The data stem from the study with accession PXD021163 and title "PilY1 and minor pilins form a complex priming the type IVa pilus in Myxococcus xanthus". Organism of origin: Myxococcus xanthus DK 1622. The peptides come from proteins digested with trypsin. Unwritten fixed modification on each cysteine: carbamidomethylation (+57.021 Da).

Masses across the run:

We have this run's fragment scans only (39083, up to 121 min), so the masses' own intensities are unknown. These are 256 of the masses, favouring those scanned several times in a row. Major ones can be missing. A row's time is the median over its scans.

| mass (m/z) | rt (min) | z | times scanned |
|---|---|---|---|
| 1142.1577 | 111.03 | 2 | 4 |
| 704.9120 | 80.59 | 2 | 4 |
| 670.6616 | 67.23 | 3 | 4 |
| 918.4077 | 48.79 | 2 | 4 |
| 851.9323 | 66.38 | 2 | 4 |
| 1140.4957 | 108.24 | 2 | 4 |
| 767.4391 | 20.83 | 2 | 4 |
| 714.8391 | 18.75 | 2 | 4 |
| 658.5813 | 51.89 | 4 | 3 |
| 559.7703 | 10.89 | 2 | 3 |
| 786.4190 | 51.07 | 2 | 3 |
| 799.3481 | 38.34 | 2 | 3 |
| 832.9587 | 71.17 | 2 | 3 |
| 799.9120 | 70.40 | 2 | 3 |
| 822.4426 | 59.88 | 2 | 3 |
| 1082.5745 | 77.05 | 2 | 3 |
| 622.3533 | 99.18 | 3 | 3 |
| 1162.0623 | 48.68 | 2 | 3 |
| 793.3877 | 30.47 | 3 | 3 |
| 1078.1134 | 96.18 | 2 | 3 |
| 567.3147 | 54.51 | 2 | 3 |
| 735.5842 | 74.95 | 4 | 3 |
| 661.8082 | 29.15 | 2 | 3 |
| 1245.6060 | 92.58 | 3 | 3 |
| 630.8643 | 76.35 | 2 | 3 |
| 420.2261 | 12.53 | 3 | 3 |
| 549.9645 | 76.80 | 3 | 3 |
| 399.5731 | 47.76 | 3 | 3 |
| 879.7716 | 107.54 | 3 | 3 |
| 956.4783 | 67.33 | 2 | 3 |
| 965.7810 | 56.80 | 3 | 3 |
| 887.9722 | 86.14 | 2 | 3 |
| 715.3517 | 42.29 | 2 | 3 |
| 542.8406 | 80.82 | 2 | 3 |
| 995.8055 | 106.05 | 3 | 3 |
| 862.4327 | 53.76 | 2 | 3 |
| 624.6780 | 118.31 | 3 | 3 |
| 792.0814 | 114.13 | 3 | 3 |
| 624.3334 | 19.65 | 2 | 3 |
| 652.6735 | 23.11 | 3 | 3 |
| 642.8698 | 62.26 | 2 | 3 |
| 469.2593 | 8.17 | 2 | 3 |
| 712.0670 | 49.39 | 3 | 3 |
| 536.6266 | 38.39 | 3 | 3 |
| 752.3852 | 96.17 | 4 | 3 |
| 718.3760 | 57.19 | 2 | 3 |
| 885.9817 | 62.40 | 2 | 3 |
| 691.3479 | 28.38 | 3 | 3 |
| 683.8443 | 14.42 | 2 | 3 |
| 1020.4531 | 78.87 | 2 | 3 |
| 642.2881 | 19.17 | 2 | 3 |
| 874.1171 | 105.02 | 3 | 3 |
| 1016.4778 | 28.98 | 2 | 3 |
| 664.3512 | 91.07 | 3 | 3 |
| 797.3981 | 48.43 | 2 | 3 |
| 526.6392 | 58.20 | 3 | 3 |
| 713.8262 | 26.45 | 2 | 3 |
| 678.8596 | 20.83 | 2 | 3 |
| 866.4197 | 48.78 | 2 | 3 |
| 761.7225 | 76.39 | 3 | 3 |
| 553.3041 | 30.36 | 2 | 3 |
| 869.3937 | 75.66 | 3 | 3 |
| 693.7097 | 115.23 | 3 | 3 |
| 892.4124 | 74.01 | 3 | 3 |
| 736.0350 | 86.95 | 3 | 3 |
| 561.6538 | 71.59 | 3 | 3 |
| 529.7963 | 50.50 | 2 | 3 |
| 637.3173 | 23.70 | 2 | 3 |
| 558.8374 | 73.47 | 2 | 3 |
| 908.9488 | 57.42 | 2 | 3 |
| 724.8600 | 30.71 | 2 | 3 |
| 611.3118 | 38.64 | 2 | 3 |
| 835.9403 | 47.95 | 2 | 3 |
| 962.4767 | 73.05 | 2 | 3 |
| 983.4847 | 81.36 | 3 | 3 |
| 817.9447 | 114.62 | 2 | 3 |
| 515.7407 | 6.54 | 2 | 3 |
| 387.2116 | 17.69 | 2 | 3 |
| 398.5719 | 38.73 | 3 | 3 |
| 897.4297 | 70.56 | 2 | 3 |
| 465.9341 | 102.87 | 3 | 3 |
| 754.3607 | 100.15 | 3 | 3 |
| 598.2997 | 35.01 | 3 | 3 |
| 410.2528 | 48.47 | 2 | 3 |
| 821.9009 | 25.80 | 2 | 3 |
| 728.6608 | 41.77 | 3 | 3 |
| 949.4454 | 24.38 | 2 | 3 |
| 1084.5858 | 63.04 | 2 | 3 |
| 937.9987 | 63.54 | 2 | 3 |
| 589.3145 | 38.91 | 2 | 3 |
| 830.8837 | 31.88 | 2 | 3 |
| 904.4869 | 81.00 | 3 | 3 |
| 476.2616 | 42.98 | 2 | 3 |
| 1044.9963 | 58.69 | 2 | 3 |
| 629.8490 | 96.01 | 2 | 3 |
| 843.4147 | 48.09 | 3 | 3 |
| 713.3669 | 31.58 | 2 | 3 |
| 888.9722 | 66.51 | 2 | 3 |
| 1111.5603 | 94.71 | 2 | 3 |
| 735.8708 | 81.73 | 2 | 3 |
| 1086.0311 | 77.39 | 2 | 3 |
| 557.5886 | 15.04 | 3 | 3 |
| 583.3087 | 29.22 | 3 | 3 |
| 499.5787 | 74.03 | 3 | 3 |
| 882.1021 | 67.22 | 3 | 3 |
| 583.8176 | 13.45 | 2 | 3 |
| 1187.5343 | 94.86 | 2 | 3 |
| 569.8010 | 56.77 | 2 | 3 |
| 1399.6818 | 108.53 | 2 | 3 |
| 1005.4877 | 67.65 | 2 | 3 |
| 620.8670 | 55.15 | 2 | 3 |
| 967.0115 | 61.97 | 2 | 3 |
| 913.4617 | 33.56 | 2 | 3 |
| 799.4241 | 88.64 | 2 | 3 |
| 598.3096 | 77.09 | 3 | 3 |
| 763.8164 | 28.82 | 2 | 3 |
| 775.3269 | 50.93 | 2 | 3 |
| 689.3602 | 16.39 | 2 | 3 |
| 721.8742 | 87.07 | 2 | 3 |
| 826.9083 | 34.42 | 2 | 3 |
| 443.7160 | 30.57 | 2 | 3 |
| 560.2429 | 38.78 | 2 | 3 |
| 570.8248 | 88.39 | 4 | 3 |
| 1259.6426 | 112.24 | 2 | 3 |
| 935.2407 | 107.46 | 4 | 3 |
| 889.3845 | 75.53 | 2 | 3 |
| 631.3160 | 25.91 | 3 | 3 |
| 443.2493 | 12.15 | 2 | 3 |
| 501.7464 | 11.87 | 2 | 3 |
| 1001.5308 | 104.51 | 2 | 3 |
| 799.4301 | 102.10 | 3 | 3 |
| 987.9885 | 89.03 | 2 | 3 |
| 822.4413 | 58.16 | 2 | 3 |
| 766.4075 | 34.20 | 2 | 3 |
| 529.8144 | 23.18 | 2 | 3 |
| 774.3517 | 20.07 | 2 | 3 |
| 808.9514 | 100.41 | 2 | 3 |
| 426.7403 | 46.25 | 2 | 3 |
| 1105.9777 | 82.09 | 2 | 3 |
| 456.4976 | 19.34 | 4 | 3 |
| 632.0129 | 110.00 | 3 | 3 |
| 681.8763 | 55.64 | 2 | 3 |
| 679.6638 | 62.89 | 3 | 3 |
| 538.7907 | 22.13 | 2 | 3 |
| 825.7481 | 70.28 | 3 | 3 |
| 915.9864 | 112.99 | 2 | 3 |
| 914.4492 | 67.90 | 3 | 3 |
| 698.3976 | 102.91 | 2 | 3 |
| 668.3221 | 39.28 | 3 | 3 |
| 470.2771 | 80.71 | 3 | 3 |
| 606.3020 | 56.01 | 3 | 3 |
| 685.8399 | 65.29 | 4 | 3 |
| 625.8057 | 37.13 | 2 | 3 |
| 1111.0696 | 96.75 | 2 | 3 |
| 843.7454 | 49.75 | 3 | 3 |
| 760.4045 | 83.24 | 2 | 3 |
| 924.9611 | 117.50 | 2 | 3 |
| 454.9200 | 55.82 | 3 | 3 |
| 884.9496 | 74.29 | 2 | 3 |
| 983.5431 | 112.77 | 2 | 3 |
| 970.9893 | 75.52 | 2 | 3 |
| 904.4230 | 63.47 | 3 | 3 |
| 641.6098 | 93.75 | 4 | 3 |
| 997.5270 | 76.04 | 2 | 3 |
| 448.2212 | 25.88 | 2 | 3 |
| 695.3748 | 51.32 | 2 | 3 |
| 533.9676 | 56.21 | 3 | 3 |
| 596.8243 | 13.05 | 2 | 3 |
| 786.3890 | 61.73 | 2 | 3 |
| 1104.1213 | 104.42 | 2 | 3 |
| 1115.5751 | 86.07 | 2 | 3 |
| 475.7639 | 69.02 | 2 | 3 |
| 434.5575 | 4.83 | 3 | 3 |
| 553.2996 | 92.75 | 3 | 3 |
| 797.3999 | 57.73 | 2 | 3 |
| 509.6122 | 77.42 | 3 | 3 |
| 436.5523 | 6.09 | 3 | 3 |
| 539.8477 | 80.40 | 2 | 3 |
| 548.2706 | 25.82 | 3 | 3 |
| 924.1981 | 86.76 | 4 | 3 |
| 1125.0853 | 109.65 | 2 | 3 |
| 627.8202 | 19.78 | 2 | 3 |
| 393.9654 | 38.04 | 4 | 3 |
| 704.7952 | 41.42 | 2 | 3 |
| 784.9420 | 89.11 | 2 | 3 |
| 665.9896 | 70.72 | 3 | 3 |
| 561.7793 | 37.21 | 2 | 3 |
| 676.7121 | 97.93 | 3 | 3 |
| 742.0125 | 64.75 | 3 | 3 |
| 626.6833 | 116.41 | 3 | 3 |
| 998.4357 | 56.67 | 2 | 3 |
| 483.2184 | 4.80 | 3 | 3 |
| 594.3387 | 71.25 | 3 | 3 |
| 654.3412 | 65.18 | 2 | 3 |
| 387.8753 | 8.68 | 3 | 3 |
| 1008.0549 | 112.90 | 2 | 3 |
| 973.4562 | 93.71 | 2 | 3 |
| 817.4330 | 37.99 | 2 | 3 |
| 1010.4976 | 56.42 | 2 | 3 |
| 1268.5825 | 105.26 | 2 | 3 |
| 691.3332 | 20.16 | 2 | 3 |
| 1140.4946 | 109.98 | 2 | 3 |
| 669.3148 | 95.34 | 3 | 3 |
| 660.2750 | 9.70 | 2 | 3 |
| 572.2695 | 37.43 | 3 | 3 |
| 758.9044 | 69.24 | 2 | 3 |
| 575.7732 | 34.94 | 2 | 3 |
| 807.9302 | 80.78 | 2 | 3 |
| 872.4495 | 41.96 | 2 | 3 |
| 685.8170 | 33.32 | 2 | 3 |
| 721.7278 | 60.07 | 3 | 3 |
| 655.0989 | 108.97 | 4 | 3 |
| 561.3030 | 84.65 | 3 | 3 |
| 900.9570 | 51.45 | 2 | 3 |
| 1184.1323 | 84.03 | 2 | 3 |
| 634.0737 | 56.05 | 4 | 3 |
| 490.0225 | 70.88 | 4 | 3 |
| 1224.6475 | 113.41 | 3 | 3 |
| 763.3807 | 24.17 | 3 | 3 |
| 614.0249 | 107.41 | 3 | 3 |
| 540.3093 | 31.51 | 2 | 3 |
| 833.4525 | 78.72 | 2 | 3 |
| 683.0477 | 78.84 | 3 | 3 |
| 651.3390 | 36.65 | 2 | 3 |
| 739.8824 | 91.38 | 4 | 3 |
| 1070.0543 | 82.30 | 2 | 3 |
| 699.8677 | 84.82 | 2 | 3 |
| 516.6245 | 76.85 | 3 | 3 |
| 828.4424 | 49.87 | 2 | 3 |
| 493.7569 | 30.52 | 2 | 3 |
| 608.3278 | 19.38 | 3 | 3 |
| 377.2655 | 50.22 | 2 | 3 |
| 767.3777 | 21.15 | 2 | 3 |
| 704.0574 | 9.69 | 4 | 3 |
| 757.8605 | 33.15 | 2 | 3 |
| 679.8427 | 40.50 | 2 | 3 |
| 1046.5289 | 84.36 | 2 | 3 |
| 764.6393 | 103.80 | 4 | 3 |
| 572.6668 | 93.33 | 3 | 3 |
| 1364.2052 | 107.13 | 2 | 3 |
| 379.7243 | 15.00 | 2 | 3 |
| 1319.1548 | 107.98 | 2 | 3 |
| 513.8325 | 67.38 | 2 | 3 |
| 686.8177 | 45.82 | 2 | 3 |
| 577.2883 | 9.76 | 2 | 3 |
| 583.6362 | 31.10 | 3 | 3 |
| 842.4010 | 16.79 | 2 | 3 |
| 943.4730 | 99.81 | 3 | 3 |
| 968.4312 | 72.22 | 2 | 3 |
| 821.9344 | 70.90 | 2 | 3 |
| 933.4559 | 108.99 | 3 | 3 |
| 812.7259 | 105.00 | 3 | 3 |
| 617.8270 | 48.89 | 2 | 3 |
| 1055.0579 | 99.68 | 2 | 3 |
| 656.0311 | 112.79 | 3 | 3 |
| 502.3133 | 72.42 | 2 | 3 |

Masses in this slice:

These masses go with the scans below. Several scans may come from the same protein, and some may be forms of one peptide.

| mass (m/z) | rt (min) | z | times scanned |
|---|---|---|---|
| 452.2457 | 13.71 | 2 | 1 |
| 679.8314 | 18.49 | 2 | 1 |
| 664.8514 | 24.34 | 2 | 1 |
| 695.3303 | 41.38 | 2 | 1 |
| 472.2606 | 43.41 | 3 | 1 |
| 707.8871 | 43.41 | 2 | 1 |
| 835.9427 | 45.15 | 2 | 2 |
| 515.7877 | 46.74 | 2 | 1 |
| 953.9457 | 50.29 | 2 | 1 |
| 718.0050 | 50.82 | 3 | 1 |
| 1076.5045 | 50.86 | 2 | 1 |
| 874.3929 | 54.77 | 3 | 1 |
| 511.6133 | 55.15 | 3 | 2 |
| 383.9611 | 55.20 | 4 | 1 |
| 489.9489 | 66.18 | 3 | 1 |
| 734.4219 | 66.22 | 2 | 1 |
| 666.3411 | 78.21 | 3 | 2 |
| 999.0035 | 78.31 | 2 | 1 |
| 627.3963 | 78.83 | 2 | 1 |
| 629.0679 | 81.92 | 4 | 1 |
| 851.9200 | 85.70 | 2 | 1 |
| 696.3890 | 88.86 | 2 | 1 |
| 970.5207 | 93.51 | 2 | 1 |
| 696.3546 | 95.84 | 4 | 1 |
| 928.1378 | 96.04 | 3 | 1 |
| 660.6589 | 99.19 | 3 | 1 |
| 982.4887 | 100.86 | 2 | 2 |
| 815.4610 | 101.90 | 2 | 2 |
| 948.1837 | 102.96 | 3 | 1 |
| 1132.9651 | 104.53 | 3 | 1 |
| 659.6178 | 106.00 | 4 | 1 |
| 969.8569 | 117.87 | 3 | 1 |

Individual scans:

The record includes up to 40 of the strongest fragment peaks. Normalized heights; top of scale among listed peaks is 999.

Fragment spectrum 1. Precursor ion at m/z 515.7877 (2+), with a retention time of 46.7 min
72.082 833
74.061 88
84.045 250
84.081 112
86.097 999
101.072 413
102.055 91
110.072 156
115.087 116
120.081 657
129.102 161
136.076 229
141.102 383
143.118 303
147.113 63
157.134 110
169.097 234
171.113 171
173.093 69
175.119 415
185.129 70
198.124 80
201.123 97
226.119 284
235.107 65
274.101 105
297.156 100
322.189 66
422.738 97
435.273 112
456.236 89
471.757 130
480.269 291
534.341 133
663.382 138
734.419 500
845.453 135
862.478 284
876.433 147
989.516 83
Putative IDs:
1. APQAEVLFR 0.99
Source protein: Non-ribosomal peptide synthase (MXAN_4598, Q1D3K7)
Peak assignments:
72.082	V immonium
84.045	E-H2O immonium
86.097	L/I immonium
101.072	Q immonium
102.055	E immonium
120.081	F immonium
141.102	a2
169.097	b2
175.119	y1
198.124	int PQ-CO
226.119	int PQ
297.156	b3
322.189	y2
422.738	y7-H2O^2+
435.273	y3
471.757	y8-NH3^2+
480.269	y8^2+
534.341	y4
663.382	y5
734.419	y6
845.453	y7-NH3
862.478	y7

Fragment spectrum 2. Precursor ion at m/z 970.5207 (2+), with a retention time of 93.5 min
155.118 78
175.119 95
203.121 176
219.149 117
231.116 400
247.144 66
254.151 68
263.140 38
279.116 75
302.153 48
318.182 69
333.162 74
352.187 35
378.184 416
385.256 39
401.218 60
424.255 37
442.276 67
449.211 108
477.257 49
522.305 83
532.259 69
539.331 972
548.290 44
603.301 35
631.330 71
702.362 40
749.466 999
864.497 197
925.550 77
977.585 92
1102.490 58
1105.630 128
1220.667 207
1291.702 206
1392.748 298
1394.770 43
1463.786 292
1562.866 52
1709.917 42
Putative IDs:
1. VMFVATAN[+0.9840]QLDPIPGPLR 0.99
Source protein: Lon protease 2 (lon2, P36774)
Peak assignments:
175.119	y1
203.121	a2
219.149	int FV-CO
231.116	b2
247.144	int FV
279.116	int MF
318.182	int FVA
378.184	b3
385.256	y3
442.276	y4
477.257	b4
522.305	y5-NH3
539.331	y5
548.290	b5
631.330	b6-H2O
702.362	b7-H2O
749.466	y7
864.497	y8
977.585	y9
1105.630	y10
1220.667	y11
1291.702	y12
1392.748	y13
1463.786	y14
1562.866	y15
1709.917	y16

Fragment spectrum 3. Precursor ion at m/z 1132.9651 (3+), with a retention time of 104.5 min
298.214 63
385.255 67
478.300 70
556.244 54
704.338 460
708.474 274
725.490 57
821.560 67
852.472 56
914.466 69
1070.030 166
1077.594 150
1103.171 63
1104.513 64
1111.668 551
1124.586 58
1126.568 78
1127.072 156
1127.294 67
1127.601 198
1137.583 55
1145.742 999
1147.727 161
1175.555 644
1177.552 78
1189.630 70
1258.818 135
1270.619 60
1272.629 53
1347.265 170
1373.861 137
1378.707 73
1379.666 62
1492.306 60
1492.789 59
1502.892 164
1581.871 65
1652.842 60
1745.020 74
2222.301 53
Putative IDs:
1. KGSAASAMPTAMAPPGLINKEDIPQVLPILPLR 0.90
Source protein: Lon protease 2 (lon2, P36774)
Peak assignments:
385.255	y3
478.300	int PPGLI
704.338	b8
708.474	y6
821.560	y7
1070.030	b22^2+
1104.513	b12
1111.668	y20^2+
1126.568	b23^2+
1127.072	b23^2+ isotope
1127.294	precursor-NH3^3+
1145.742	y10
1175.555	b13
1258.818	y11
1347.265	y25^2+
1373.861	y12
1502.892	y13
1652.842	b18
1745.020	y15
2222.301	y20

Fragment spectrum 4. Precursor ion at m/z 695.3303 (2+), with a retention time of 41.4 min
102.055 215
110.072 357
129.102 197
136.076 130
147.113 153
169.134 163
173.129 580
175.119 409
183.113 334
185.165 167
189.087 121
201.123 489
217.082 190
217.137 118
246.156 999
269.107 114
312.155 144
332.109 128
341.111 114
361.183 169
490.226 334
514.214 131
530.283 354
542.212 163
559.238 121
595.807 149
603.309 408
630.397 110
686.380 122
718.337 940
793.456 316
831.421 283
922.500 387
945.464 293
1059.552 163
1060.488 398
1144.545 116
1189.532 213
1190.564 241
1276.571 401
Putative IDs:
1. ISEDNLDIEN[+0.9840]AR 0.50
2. LSEDNLDIEN[+0.9840]AR 0.50
Mass alone cannot separate the I and L versions.
Source protein: Lon protease 2 (lon2, P36774)
Peak assignments for the leading candidate:
102.055	E immonium
173.129	a2
175.119	y1
183.113	b2-H2O
189.087	int SE-CO
201.123	b2
217.082	int SE
246.156	y2
312.155	b3-H2O
332.109	int SED
361.183	y3
490.226	y4
542.212	b5-NH3
559.238	b5
603.309	y5
718.337	y6
831.421	y7
945.464	y8
1060.488	y9
1189.532	y10
1276.571	y11

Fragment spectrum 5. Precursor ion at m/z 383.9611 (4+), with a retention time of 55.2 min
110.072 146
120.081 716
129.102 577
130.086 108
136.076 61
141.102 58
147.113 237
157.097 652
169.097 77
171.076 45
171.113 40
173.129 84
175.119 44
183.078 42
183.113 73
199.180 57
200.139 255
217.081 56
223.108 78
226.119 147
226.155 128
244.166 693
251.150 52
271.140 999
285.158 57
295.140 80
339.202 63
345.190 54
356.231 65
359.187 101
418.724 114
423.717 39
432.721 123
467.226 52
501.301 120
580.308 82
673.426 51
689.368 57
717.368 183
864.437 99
Putative IDs:
1. TDLHLHFPAGSIPK 0.99
Source protein: Lon protease 2 (lon2, P36774)
Peak assignments:
110.072	H immonium
120.081	F immonium
129.102	y1-H2O
130.086	y1-NH3
141.102	int PA-CO
147.113	y1
169.097	int PA
217.081	b2
226.119	int PAG
226.155	y2-H2O
244.166	y2
251.150	int LH
359.187	b6^2+
423.717	b7-H2O^2+
432.721	b7^2+
467.226	b4
501.301	y5
580.308	b5
689.368	a6
717.368	b6
864.437	b7

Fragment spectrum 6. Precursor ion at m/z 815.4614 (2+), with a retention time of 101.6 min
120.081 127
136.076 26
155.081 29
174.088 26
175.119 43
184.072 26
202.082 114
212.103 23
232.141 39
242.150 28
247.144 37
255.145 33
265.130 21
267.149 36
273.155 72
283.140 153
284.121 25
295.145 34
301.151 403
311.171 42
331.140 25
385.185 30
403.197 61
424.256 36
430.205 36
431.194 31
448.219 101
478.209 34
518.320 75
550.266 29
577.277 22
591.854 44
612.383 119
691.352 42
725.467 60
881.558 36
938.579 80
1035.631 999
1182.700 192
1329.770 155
Putative IDs:
1. NSVFFPGGVLPLAVGR 0.99
Source protein: Lon protease 2 (lon2, P36774)
Peak assignments:
120.081	F immonium
155.081	int PG
174.088	a2
175.119	y1
184.072	b2-H2O
202.082	b2
212.103	int PGG
232.141	y2
247.144	int VF
267.149	int FF-CO
273.155	a3
283.140	b3-H2O
284.121	b3-NH3
295.145	int FF
301.151	b3
311.171	int PGGV
424.256	int PGGVL
430.205	b4-H2O
431.194	b4-NH3
448.219	b4
518.320	y11^2+
577.277	b5-H2O
591.854	y12^2+
612.383	y6
725.467	y7
881.558	y9
938.579	y10
1035.631	y11
1182.700	y12
1329.770	y13

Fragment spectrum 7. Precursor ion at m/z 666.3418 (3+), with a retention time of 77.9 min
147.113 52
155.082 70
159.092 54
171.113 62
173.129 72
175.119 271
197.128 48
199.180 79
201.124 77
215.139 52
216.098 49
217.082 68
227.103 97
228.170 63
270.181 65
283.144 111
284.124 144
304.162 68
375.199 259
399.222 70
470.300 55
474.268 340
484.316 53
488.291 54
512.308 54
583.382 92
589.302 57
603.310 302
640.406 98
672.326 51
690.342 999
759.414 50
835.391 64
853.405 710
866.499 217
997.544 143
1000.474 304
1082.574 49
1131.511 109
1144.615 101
Putative IDs:
1. VKEILGPEMFYSEVAER 0.99
Source protein: Lon protease 2 (lon2, P36774)
Peak assignments:
155.082	int GP
171.113	int LG
175.119	y1
217.082	int SE
227.103	int PE
228.170	b2
284.124	int GPE
304.162	y2
375.199	y3
470.300	b4
474.268	y4
484.316	int KEIL
583.382	b5
603.310	y5
640.406	b6
672.326	y6-H2O
690.342	y6
835.391	y7-H2O
853.405	y7
866.499	b8
997.544	b9
1000.474	y8
1131.511	y9
1144.615	b10

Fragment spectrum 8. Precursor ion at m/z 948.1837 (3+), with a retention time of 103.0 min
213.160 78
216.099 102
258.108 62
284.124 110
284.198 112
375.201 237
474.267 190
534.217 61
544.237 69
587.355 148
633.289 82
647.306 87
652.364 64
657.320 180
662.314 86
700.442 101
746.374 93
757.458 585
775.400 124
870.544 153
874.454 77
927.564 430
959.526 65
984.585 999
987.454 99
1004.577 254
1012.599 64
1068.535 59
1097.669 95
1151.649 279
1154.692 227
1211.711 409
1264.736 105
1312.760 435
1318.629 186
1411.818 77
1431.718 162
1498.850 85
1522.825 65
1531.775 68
Putative IDs:
1. GASGEAALKPDASYLVTGGLGGLGLIVAER 0.99
Source protein: Polyketide synthase (MXAN_4292, Q1D4F6)
Peak assignments:
213.160	int LV
216.099	b3
258.108	int GEA
284.124	int PDA
284.198	int LGL
375.201	y3
474.267	y4
534.217	int PDASY
544.237	b7
587.355	y5
647.306	int PDASYL
657.320	b8
700.442	y6
757.458	y7
870.544	y8
927.564	y9
984.585	y10
1068.535	b12
1097.669	y11
1154.692	y12
1211.711	y13
1312.760	y14
1318.629	b14
1411.818	y15
1431.718	b15
Likely co-fragmented peptide: VFQEEIFGPVVSVATFK [z=2] - b5 633.289, y6 652.364, b6 746.374, y10 1004.577, y11 1151.649, y12 1264.736, y14 1522.825

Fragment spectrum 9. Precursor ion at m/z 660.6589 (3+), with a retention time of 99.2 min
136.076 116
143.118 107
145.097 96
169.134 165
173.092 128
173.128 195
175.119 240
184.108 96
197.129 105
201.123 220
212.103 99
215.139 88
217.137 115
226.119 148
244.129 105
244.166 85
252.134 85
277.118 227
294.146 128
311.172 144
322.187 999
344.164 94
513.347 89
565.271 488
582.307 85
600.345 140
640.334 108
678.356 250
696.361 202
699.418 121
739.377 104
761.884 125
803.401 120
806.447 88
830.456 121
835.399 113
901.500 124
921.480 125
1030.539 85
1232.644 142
Putative IDs:
1. NPVM[+15.9949]MLDEIDKLGADFR 0.85
2. NPVMM[+15.9949]LDEIDKLGADFR 0.10
Localization is not certain.
Source protein: Lon protease 2 (lon2, P36774)
Peak assignments for the leading candidate:
169.134	int PV-CO
175.119	y1
184.108	a2
197.129	int PV
212.103	b2
244.129	int DK
294.146	b3-NH3
311.172	b3
322.187	y2
344.164	int PVM[+15.9949]
565.271	y5
582.307	y10^2+
678.356	y6
696.361	y12^2+
761.884	y13^2+
803.401	y14-CH4SO^2+
806.447	y7
835.399	y14^2+
921.480	y8

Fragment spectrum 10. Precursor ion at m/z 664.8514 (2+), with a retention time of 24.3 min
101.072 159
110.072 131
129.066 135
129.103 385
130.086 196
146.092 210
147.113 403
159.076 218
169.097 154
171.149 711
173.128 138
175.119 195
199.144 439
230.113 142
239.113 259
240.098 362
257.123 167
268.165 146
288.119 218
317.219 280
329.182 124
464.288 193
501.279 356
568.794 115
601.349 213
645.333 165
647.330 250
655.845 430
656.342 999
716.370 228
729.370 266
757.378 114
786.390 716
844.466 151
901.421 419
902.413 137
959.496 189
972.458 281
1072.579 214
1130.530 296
Putative IDs:
1. QQLDKDHFGIK 0.99
Source protein: Lon protease 2 (lon2, P36774)
Peak assignments:
101.072	a1
110.072	H immonium
129.103	y1-H2O
130.086	y1-NH3
147.113	y1
239.113	b2-H2O
240.098	b2-NH3
257.123	b2
317.219	y3
464.288	y4
601.349	y5
655.845	precursor-H2O^2+
656.342	precursor-NH3^2+
716.370	y6
844.466	y7
959.496	y8
1072.579	y9

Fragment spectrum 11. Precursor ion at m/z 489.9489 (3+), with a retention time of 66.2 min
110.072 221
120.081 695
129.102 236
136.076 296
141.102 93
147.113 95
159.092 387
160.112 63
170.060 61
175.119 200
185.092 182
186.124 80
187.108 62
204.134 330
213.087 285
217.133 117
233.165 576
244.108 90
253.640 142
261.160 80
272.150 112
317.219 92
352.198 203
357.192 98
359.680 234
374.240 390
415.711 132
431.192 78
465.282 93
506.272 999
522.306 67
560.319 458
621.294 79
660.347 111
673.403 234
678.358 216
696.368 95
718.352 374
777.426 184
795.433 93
Putative IDs:
1. ITHLGSSVLWGLGK 0.99
Source protein: Polyketide synthase (MXAN_4292, Q1D4F6)
Peak assignments:
110.072	H immonium
129.102	y1-H2O
147.113	y1
159.092	W immonium
186.124	y2-H2O
187.108	y2-NH3
204.134	y2
272.150	y5-NH3^2+
317.219	y3
352.198	b3
357.192	int LWG
374.240	y4
465.282	b4
522.306	b5
560.319	y5
673.403	y6
678.358	b7-H2O
696.368	b7
777.426	b8-H2O
795.433	b8

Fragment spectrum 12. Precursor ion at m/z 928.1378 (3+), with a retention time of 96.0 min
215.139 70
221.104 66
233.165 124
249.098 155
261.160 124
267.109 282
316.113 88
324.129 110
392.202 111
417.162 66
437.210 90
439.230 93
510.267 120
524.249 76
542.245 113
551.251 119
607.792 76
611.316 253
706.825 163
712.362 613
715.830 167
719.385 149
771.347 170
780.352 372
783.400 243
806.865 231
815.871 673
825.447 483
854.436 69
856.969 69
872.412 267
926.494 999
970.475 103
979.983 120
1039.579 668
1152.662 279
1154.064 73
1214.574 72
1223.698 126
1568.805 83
Putative IDs:
1. EHGLSPDHIDITDEALLTLTTAYTR 0.99
Source protein: Lon protease 2 (lon2, P36774)
Peak assignments:
215.139	int IT
249.098	b2-H2O
267.109	b2
316.113	int DEA
324.129	b3
417.162	int TDEA
437.210	b4
439.230	y3
510.267	y4
524.249	b5
542.245	b10-H2O^2+
551.251	b10^2+
607.792	b11^2+
611.316	y5
706.825	b13-H2O^2+
712.362	y6
715.830	b13^2+
771.347	b14-H2O^2+
780.352	b14^2+
806.865	b15-H2O^2+
815.871	b15^2+
825.447	y7
872.412	b16^2+
926.494	y8
970.475	b18-H2O^2+
1039.579	y9
1152.662	y10
1214.574	b11
1223.698	y11
1568.805	y14

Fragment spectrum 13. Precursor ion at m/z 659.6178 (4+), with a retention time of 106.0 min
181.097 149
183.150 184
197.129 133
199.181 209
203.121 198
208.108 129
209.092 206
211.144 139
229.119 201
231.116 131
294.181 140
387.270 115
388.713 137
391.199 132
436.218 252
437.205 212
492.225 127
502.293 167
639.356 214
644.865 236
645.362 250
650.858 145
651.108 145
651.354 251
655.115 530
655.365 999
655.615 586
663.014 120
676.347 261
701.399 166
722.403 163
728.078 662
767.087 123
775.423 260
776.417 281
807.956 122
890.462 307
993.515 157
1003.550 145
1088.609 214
Putative IDs:
1. QPLDPSRLQQALTALLNHHDVLR 0.90
Source protein: Non-ribosomal peptide synthase (MXAN_4598, Q1D3K7)
Peak assignments:
183.150	int PL-CO
208.108	b2-H2O
209.092	b2-NH3
211.144	int PL
229.119	int LD
387.270	y3
388.713	y6^2+
436.218	b4-H2O
437.205	b4-NH3
502.293	y4
639.356	y5
644.865	y11^2+
645.362	y11^2+ isotope
655.115	precursor-H2O^4+
655.365	precursor-NH3^4+
655.615	precursor-NH3^4+ isotope
701.399	y12^2+
728.078	y19^3+
776.417	y6
807.956	b15-H2O^2+
890.462	y7
1003.550	y8

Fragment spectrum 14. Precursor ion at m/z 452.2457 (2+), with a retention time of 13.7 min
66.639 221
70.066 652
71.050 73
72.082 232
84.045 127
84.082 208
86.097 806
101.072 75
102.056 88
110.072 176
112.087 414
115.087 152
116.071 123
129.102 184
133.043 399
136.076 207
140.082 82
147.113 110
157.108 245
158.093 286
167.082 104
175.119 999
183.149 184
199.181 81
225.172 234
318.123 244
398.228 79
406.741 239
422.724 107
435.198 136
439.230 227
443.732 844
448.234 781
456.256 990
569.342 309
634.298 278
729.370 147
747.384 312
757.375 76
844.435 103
Putative IDs:
1. RIADICR 0.99
Source protein: Lon protease 2 (lon2, P36774)
Peak assignments:
86.097	L/I immonium
112.087	R-NH3 immonium
133.043	C(cam) immonium
157.108	y1-H2O
158.093	y1-NH3
175.119	y1
318.123	y2-NH3
439.230	b4-NH3
443.732	precursor-NH3^2+
448.234	y3
456.256	b4
569.342	b5
634.298	y5
729.370	b6
747.384	y6

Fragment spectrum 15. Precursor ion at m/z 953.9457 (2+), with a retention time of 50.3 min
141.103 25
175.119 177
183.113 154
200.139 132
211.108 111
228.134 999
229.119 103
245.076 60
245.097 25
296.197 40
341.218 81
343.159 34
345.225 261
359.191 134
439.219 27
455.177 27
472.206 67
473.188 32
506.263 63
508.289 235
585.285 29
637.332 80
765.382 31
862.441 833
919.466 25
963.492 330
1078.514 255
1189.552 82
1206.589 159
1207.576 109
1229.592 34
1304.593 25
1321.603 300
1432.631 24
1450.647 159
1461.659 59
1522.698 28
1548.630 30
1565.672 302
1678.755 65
Putative IDs:
1. EVLCLDEEAAFAGEPTR 0.65
Source protein: a variant or close relative of Non-ribosomal peptide synthase (MXAN_4598, Q1D3K7), if the peptide is right
Peak assignments:
175.119	y1
211.108	b2-H2O
229.119	b2
919.466	y9

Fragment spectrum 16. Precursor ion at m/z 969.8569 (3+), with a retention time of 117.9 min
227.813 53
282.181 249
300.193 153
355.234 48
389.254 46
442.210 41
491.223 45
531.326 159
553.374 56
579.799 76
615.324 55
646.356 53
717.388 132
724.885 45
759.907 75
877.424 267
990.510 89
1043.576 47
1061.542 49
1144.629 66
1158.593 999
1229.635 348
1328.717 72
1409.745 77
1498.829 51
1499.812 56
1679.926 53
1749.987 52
Putative IDs:
1. VSLMTLDTGQHLLGLVAPALCADAATLR 0.90
Source protein: Non-ribosomal peptide synthase (MXAN_4598, Q1D3K7)
Peak assignments:
282.181	b3-H2O
300.193	b3
389.254	y3
531.326	y5
579.799	y11^2+
615.324	y12^2+
646.356	y6
717.388	y7
724.885	b14-H2O^2+
877.424	y8
990.510	y9
1061.542	y10
1158.593	y11
1229.635	y12
1328.717	y13
1409.745	b13
1498.829	y15
1749.987	b17

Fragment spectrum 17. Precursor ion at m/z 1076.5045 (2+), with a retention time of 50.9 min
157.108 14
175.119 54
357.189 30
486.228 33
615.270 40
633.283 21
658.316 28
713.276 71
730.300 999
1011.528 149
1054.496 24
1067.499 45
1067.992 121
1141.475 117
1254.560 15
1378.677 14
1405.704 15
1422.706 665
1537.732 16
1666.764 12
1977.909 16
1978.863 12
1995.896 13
Putative IDs:
1. RAEEEDPGAADLYTMGTVAR 0.90
Source protein: Lon protease 2 (lon2, P36774)
Peak assignments:
157.108	y1-H2O
175.119	y1
357.189	b3
486.228	b4
615.270	b5
713.276	b6-NH3
730.300	b6
1011.528	y9
1067.499	precursor-H2O^2+
1067.992	precursor-NH3^2+
1141.475	b11
1254.560	b12
1422.706	y14
1537.732	y15
1666.764	y16
1978.863	y19-NH3
1995.896	y19

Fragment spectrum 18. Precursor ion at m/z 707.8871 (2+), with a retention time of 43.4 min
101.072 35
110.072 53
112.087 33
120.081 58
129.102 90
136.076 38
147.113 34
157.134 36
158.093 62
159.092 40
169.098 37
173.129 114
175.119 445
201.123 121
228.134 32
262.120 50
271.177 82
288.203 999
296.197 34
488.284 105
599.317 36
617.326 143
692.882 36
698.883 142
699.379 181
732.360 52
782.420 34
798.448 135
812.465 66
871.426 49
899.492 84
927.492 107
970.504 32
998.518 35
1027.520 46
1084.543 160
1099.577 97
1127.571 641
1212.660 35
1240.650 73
Putative IDs:
1. LSLGGVRDEAEIR 0.99
Source protein: Lon protease 2 (lon2, P36774) (or a close relative)
Peak assignments:
112.087	R-NH3 immonium
158.093	y1-NH3
173.129	a2
175.119	y1
201.123	b2
228.134	int LGG
271.177	y2-NH3
288.203	y2
296.197	b3-H2O
488.284	y4
599.317	y5-H2O
617.326	y5
698.883	precursor-H2O^2+
699.379	precursor-NH3^2+
732.360	y6
798.448	b8
871.426	y7-NH3
899.492	a9
927.492	b9
970.504	y8-NH3
1027.520	y9-NH3
1084.543	y10-NH3
1099.577	a11
1127.571	b11
1212.660	a12
1240.650	b12

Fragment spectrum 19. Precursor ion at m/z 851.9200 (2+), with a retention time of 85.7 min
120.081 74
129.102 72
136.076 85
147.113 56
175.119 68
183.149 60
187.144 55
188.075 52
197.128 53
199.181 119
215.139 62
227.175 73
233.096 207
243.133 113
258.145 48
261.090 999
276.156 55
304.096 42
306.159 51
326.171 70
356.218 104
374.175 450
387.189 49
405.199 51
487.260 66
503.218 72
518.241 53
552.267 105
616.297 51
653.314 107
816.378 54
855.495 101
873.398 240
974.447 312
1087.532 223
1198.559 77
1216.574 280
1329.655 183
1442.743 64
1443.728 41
Putative IDs:
1. MEIIELTGYTFEEK 0.99
Source protein: Lon protease 2 (lon2, P36774)
Peak assignments:
120.081	F immonium
129.102	y1-H2O
136.076	Y immonium
147.113	y1
187.144	int LT-CO
197.128	int LT-H2O
199.181	int II-CO
215.139	int LT
227.175	int II
233.096	a2
243.133	int EI
258.145	y2-H2O
261.090	b2
276.156	y2
356.218	int EII
374.175	b3
387.189	y3-H2O
405.199	y3
487.260	b4
552.267	y4
616.297	b5
653.314	y5
816.378	y6
873.398	y7
974.447	y8
1087.532	y9
1198.559	y10-H2O
1216.574	y10
1329.655	y11
1442.743	y12

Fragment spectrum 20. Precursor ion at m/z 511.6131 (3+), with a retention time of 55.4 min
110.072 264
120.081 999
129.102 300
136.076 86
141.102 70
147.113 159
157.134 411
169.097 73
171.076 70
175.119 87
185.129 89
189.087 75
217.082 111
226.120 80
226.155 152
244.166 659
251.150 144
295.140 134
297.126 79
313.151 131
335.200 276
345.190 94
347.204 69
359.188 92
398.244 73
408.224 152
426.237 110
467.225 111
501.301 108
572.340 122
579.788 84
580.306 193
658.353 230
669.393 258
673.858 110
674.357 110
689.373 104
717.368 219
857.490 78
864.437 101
Same neutral mass as scan 5, in a different charge state and at about the same time. The peaks in common include scan 5's b4, b5, b6, b6^2+, b7, y1, y2 and y5.
Putative IDs:
1. TDLHLHFPAGSIPK 0.99
Source protein: Lon protease 2 (lon2, P36774)
Peak assignments:
110.072	H immonium
120.081	F immonium
129.102	y1-H2O
141.102	int PA-CO
147.113	y1
169.097	int PA
189.087	a2
217.082	b2
226.120	int PAG
226.155	y2-H2O
244.166	y2
251.150	int LH
313.151	int PAGS
335.200	y7^2+
359.188	b6^2+
426.237	int PAGSI
467.225	b4
501.301	y5
572.340	y6
579.788	b11-H2O^2+
580.306	b5
669.393	y7
689.373	a6
717.368	b6
864.437	b7

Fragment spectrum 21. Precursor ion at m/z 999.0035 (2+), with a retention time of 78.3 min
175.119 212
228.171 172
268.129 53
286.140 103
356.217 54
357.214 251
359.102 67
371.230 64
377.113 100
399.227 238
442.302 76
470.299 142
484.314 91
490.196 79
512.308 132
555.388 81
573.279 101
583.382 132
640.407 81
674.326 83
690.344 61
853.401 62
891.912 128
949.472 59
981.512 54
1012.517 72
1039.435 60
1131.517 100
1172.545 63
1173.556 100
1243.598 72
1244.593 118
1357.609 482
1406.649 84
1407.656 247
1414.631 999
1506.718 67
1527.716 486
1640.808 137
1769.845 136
The same neutral mass as scan 7, at another charge and at about the same time. Shared peaks include that scan's b2, b4, b5, b6, y1, y6, y7 and y9.
Putative IDs:
1. VKEILGPEMFYSEVAER 0.99
Source protein: Lon protease 2 (lon2, P36774)
Peak assignments:
175.119	y1
228.171	b2
356.217	int EIL
357.214	b3
371.230	int KEI
442.302	a4
470.299	b4
484.314	int KEIL
555.388	a5
583.382	b5
640.407	b6
690.344	y6
853.401	y7
949.472	y16^2+
1131.517	y9
1357.609	y11
1414.631	y12
1506.718	b13-NH3
1527.716	y13
1640.808	y14
1769.845	y15

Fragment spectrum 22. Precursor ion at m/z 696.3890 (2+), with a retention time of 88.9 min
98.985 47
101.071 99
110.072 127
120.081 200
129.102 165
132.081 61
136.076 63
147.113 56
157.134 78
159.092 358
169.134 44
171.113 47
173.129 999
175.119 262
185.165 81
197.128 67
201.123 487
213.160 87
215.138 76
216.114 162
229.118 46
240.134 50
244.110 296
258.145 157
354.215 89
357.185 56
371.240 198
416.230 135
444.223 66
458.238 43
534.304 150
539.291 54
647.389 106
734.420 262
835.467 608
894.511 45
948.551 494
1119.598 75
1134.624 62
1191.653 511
Putative IDs:
1. TVGWLTSLYPVR 0.99
Source protein: Non-ribosomal peptide synthase (MXAN_4598, Q1D3K7)
Peak assignments:
136.076	Y immonium
159.092	W immonium
169.134	int PV-CO
173.129	a2
175.119	y1
197.128	int PV
201.123	b2
215.138	int LT
216.114	int GW-CO
240.134	b3-H2O
244.110	int GW
258.145	b3
354.215	y3-NH3
371.240	y3
416.230	a4
444.223	b4
458.238	int GWLT
534.304	y4
647.389	y5
734.420	y6
835.467	y7
948.551	y8
1134.624	y9
1191.653	y10

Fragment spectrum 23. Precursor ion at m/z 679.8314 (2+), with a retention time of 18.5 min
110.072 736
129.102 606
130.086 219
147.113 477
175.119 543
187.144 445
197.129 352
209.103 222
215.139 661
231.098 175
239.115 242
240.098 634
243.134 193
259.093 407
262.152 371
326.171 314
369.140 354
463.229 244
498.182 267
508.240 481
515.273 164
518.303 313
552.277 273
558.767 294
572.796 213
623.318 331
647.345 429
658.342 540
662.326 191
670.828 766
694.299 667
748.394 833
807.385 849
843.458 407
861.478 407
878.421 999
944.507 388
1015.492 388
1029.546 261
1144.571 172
Putative IDs:
1. ELTHALSSEESR 0.99
Source protein: Non-ribosomal peptide synthase (MXAN_4598, Q1D3K7)
Peak assignments:
110.072	H immonium
175.119	y1
209.103	int HA
215.139	a2
231.098	int EE-CO
239.115	int TH
243.134	b2
259.093	int EE
262.152	y2
326.171	b3-H2O
463.229	b4-H2O
508.240	y9^2+
552.277	b5
558.767	y10^2+
647.345	b6-H2O
670.828	precursor-H2O^2+
694.299	y6
807.385	y7
878.421	y8

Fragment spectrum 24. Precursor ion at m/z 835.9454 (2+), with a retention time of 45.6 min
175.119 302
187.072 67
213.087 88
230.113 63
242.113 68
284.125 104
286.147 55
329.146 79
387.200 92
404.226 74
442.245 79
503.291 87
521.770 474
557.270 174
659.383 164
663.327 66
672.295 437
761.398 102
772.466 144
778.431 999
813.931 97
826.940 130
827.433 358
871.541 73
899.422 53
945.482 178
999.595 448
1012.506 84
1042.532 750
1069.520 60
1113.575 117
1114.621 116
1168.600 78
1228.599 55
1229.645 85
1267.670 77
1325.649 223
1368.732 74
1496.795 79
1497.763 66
Putative IDs:
1. DAVRDDQVIGVVTQR 0.99
Source protein: Lon protease 2 (lon2, P36774)
Peak assignments:
175.119	y1
187.072	b2
230.113	int TQ
286.147	y2-NH3
387.200	y3-NH3
404.226	y3
442.245	b4
503.291	y4
557.270	b5
659.383	y6
672.295	b6
772.466	y7
778.431	y14^2+
826.940	precursor-H2O^2+
827.433	precursor-NH3^2+
871.541	y8
899.422	b8
999.595	y9
1012.506	b9
1069.520	b10
1114.621	y10
1168.600	b11
1229.645	y11
1267.670	b12
1368.732	b13
1496.795	b14
Likely co-fragmented peptide: ASTSPDAPPSPAAFAER [z=2] - y7 761.398, y9 945.482, y10 1042.532, y11 1113.575, y12 1228.599, y13 1325.649

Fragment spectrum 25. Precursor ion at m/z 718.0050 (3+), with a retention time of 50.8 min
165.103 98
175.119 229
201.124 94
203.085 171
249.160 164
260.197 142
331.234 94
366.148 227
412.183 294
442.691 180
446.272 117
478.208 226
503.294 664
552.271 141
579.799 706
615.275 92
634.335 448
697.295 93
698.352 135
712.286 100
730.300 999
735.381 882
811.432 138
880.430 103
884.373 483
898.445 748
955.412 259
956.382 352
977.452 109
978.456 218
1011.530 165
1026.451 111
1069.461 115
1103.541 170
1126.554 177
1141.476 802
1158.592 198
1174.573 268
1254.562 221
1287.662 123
The same neutral mass as scan 17, at another charge and at about the same time. Shared peaks include scan 17's b5, b6, b11, b12, y1 and y9.
Putative IDs:
1. RAEEEDPGAADLYTMGTVAR 0.99
Source protein: Lon protease 2 (lon2, P36774)
Peak assignments:
175.119	y1
201.124	int TV
412.183	int PGAAD
442.691	b8^2+
446.272	y4
478.208	b9^2+
503.294	y5
615.275	b5
634.335	y6
712.286	b6-H2O
730.300	b6
735.381	y7
880.430	y8-H2O
884.373	b8
898.445	y8
955.412	b9
1011.530	y9
1026.451	b10
1126.554	y10
1141.476	b11
1254.562	b12

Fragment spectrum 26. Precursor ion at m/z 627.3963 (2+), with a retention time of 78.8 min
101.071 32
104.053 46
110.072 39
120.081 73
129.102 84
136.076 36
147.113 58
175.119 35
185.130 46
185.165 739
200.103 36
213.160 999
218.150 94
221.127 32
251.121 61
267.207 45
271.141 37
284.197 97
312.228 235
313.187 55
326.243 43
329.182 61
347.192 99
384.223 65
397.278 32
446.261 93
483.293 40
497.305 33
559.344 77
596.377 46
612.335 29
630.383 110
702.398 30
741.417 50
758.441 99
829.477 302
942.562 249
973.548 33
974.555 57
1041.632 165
Putative IDs:
1. VLVLAQALVEAK 0.99
Source protein: Polyketide synthase (MXAN_4292, Q1D4F6)
Peak assignments:
101.071	Q immonium
129.102	y1-H2O
147.113	y1
185.130	int LA
185.165	a2
200.103	int AQ
213.160	b2
218.150	y2
271.141	int AQA
284.197	int VLA
312.228	b3
313.187	int LAQ
326.243	int LVL
329.182	y3-H2O
347.192	y3
384.223	int LAQA
446.261	y4
559.344	y5
630.383	y6
741.417	y7-NH3
758.441	y7
829.477	y8
942.562	y9
1041.632	y10

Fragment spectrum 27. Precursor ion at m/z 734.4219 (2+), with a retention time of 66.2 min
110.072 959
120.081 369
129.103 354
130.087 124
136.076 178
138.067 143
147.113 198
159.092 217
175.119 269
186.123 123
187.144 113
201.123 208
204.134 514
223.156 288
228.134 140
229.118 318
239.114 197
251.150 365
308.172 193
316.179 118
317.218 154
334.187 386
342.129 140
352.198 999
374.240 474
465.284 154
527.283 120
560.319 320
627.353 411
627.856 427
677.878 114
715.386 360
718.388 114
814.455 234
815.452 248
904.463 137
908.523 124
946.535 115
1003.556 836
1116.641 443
Same neutral mass as scan 11, at another charge and at about the same time. The peaks in common include scan 11's b3, b4, y1, y2, y3, y4 and y5.
Putative IDs:
1. ITHLGSSVLWGLGK 0.99
Source protein: Polyketide synthase (MXAN_4292, Q1D4F6)
Peak assignments:
110.072	H immonium
129.103	y1-H2O
130.087	y1-NH3
147.113	y1
159.092	W immonium
186.123	y2-H2O
187.144	a2
204.134	y2
223.156	int HL-CO
228.134	int GLG
239.114	int TH
251.150	int HL
308.172	int HLG
317.218	y3
334.187	b3-H2O
352.198	b3
374.240	y4
465.284	b4
560.319	y5
627.353	y12^2+
627.856	y12^2+ isotope
677.878	y13^2+
908.523	b9
946.535	y9
1003.556	y10
1116.641	y11

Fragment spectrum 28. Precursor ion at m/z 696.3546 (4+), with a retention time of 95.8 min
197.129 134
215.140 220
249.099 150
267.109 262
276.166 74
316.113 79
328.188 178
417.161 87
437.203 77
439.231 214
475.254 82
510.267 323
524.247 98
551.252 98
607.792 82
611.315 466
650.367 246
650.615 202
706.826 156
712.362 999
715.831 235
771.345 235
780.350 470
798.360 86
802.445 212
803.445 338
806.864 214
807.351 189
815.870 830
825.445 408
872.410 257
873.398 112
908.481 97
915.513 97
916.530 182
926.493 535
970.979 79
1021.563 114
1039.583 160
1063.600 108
Same neutral mass as scan 12, at another charge and at about the same time. Shared peaks include that scan's b16^2+, y3, y4, y5, y6, y7, y8 and y9.
Putative IDs:
1. EHGLSPDHIDITDEALLTLTTAYTR 0.99
Source protein: Lon protease 2 (lon2, P36774)
Peak assignments:
197.129	int IT-H2O
215.140	int IT
249.099	b2-H2O
267.109	b2
276.166	y2
316.113	int DEA
417.161	int TDEA
437.203	int TTAY
439.231	y3
510.267	y4
524.247	b5
551.252	b10^2+
607.792	b11^2+
611.315	y5
706.826	b13-H2O^2+
712.362	y6
715.831	b13^2+
771.345	b14-H2O^2+
780.350	b14^2+
806.864	b15-H2O^2+
815.870	b15^2+
825.445	y7
872.410	b16^2+
908.481	y8-H2O
926.493	y8
1021.563	y9-H2O
1039.583	y9

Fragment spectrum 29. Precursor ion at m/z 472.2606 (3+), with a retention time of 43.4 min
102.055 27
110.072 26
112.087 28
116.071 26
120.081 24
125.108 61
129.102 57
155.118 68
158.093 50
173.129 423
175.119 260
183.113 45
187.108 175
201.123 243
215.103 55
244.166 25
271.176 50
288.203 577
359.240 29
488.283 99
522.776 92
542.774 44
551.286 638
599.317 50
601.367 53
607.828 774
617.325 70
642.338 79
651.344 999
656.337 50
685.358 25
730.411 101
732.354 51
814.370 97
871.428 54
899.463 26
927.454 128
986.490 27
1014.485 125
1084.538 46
Same neutral mass as scan 18, at another charge and at about the same time. The peaks in common include that scan's b2, y1, y2, y4, y5 and y6.
Putative IDs:
1. LSLGGVRDEAEIR 0.99
Source protein: Lon protease 2 (lon2, P36774) (or a close relative)
Peak assignments:
102.055	E immonium
112.087	R-NH3 immonium
158.093	y1-NH3
173.129	a2
175.119	y1
183.113	b2-H2O
201.123	b2
271.176	y2-NH3
288.203	y2
488.283	y4
522.776	y9^2+
542.774	y10-NH3^2+
551.286	y10^2+
599.317	y5-H2O
607.828	y11^2+
617.325	y5
642.338	y12-H2O^2+
651.344	y12^2+
732.354	y6
871.428	y7-NH3
1084.538	y10-NH3

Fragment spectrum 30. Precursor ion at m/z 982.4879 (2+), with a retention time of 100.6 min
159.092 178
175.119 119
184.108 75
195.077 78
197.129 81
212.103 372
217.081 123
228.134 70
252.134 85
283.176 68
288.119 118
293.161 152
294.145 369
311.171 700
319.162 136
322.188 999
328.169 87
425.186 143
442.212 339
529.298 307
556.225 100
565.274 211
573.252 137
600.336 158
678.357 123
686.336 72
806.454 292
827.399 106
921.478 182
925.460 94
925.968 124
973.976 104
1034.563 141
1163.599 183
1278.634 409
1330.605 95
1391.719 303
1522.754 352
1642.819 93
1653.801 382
Relative to scan 9, this peptide measures about 15.99 Da lighter. Shared peaks include scan 9's b2, b3, y1, y2, y5, y6, y7 and y8. Moved by the same mass, divided by the ion's charge: scan 9's y14^2+ to 827.399.
Putative IDs:
1. NPVMMLDEIDKLGADFR 0.99
Source protein: Lon protease 2 (lon2, P36774)
Peak assignments:
175.119	y1
184.108	a2
195.077	b2-NH3
197.129	int PV
212.103	b2
283.176	a3
293.161	b3-H2O
294.145	b3-NH3
311.171	b3
322.188	y2
328.169	int PVM
425.186	b4-NH3
442.212	b4
556.225	b5-NH3
565.274	y5
573.252	b5
678.357	y6
686.336	b6
806.454	y7
827.399	y14^2+
921.478	y8
925.460	y16^2+
925.968	y16^2+ isotope
973.976	precursor-NH3^2+
1034.563	y9
1163.599	y10
1278.634	y11
1391.719	y12
1522.754	y13
1653.801	y14
Likely co-fragmented peptide: SEAWSTDLDLFVAPIDGK [z=2] - b2 217.081, b3 288.119, y3 319.162, y5 529.298, y6 600.336

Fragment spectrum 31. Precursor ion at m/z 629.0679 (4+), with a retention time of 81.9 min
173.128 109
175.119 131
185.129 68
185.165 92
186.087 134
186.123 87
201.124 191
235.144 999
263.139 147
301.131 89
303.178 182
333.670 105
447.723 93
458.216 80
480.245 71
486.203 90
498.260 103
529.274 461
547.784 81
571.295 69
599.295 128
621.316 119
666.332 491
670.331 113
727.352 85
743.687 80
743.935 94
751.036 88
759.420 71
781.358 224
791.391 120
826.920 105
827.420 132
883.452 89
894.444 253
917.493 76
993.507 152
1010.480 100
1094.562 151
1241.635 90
Putative IDs:
1. YVGQYHLAGPWFTVLDHPEQR 0.99
Source protein: Non-ribosomal peptide synthase (MXAN_4598, Q1D3K7)
Peak assignments:
173.128	int TV-CO
175.119	y1
185.129	int LA
186.087	int GQ
201.124	int TV
235.144	a2
263.139	b2
301.131	int YH
303.178	y2
333.670	y5^2+
447.723	y7^2+
458.216	b8-NH3^2+
529.274	y4
547.784	y9^2+
621.316	y10^2+
666.332	y5
751.036	y19^3+
781.358	y6
791.391	y13^2+
826.920	y14^2+
827.420	y14^2+ isotope
883.452	y15^2+
894.444	y7
993.507	y8
1094.562	y9
1241.635	y10

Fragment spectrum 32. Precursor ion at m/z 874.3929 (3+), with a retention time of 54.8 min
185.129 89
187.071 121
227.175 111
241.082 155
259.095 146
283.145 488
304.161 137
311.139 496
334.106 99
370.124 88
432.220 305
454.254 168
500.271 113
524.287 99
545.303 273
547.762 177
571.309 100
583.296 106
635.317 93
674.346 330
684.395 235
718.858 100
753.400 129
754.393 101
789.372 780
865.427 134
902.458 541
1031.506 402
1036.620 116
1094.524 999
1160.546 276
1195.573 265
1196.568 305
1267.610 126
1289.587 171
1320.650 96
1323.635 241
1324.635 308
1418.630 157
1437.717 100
Putative IDs:
1. AIKEELGEM[+15.9949]GEEEEELDELQER 0.90
Source protein: Lon protease 2 (lon2, P36774)
Peak assignments:
185.129	b2
187.071	int GE
241.082	int EE-H2O
259.095	int EE
304.161	y2
334.106	int GEM[+15.9949]
432.220	y3
500.271	int IKEE
545.303	y4
571.309	b5
674.346	y5
684.395	b6
789.372	y6
902.458	y7
1031.506	y8
1160.546	y9
1289.587	y10
1418.630	y11
Likely co-fragmented peptide: YFLGATPEDAVEHAAR [z=2] - b2 311.139, y4 454.254, y5 583.296, y7 753.400, y10 1094.524, y11 1195.573, y13 1323.635

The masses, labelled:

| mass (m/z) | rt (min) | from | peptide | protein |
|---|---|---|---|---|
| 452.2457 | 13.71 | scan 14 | RIADICR | lon2 |
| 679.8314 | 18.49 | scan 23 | ELTHALSSEESR | Non-ribosomal peptide synthase (Q1D3K7) |
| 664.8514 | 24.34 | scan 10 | QQLDKDHFGIK | lon2 |
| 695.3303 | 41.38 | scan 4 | ISEDNLDIEN[+0.9840]AR (I or L uncertain) | lon2 |
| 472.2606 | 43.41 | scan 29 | LSLGGVRDEAEIR | lon2 (or a close relative) |
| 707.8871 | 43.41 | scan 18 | LSLGGVRDEAEIR | lon2 (or a close relative) |
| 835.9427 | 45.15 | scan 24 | DAVRDDQVIGVVTQR | lon2 |
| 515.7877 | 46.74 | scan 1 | APQAEVLFR | Non-ribosomal peptide synthase (Q1D3K7) |
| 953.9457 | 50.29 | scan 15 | EVLCLDEEAAFAGEPTR (uncertain) | a variant or close relative of Non-ribosomal peptide synthase (Q1D3K7), if the peptide is right |
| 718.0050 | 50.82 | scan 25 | RAEEEDPGAADLYTMGTVAR | lon2 |
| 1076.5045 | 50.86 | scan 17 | RAEEEDPGAADLYTMGTVAR | lon2 |
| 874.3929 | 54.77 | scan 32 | AIKEELGEM[+15.9949]GEEEEELDELQER | lon2 |
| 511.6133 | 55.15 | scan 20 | TDLHLHFPAGSIPK | lon2 |
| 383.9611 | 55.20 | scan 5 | TDLHLHFPAGSIPK | lon2 |
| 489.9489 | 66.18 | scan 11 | ITHLGSSVLWGLGK | Polyketide synthase (Q1D4F6) |
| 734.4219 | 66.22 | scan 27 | ITHLGSSVLWGLGK | Polyketide synthase (Q1D4F6) |
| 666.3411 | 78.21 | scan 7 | VKEILGPEMFYSEVAER | lon2 |
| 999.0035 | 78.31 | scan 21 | VKEILGPEMFYSEVAER | lon2 |
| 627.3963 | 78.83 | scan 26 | VLVLAQALVEAK | Polyketide synthase (Q1D4F6) |
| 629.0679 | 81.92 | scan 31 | YVGQYHLAGPWFTVLDHPEQR | Non-ribosomal peptide synthase (Q1D3K7) |
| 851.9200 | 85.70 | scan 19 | MEIIELTGYTFEEK | lon2 |
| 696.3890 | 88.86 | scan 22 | TVGWLTSLYPVR | Non-ribosomal peptide synthase (Q1D3K7) |
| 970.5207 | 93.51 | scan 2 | VMFVATAN[+0.9840]QLDPIPGPLR | lon2 |
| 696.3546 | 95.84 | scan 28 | EHGLSPDHIDITDEALLTLTTAYTR | lon2 |
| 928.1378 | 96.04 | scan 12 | EHGLSPDHIDITDEALLTLTTAYTR | lon2 |
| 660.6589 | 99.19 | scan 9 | NPVM[+15.9949]MLDEIDKLGADFR (site uncertain) | lon2 |
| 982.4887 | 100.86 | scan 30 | NPVMMLDEIDKLGADFR | lon2 |
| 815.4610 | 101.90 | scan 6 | NSVFFPGGVLPLAVGR | lon2 |
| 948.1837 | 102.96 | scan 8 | GASGEAALKPDASYLVTGGLGGLGLIVAER | Polyketide synthase (Q1D4F6) |
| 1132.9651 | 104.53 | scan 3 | KGSAASAMPTAMAPPGLINKEDIPQVLPILPLR | lon2 |
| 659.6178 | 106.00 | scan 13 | QPLDPSRLQQALTALLNHHDVLR | Non-ribosomal peptide synthase (Q1D3K7) |
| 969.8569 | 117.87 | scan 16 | VSLMTLDTGQHLLGLVAPALCADAATLR | Non-ribosomal peptide synthase (Q1D3K7) |

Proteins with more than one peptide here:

- Scans 1, 13, 16, 22, 23 and 31: 6 peptides of Non-ribosomal peptide synthase (MXAN_4598, Q1D3K7). These scans cover residues 120-147, 1086-1108, 1275-1286, 1342-1353 and 1401-1430 of its 1515 residues. Scan 15 may belong here too.
- Scans 2, 3, 4, 5, 6, 7, 9, 10, 12, 14, 17, 18, 19, 20, 21, 24, 25, 28, 29, 30 and 32: 15 peptides of Lon protease 2 (lon2, P36774). These scans cover residues 7-55, 64-98, 259-280, 329-351, 403-415, 440-456, 489-506, 509-522, 537-561, 571-577, 598-614 and 685-698 of its 827 residues. 1 of the peptides could also come from a close relative.
- Scans 8, 11, 26 and 27: 3 peptides of Polyketide synthase (MXAN_4292, Q1D4F6). These scans cover residues 1341-1352, 1374-1387 and 1448-1477 of its 1843 residues.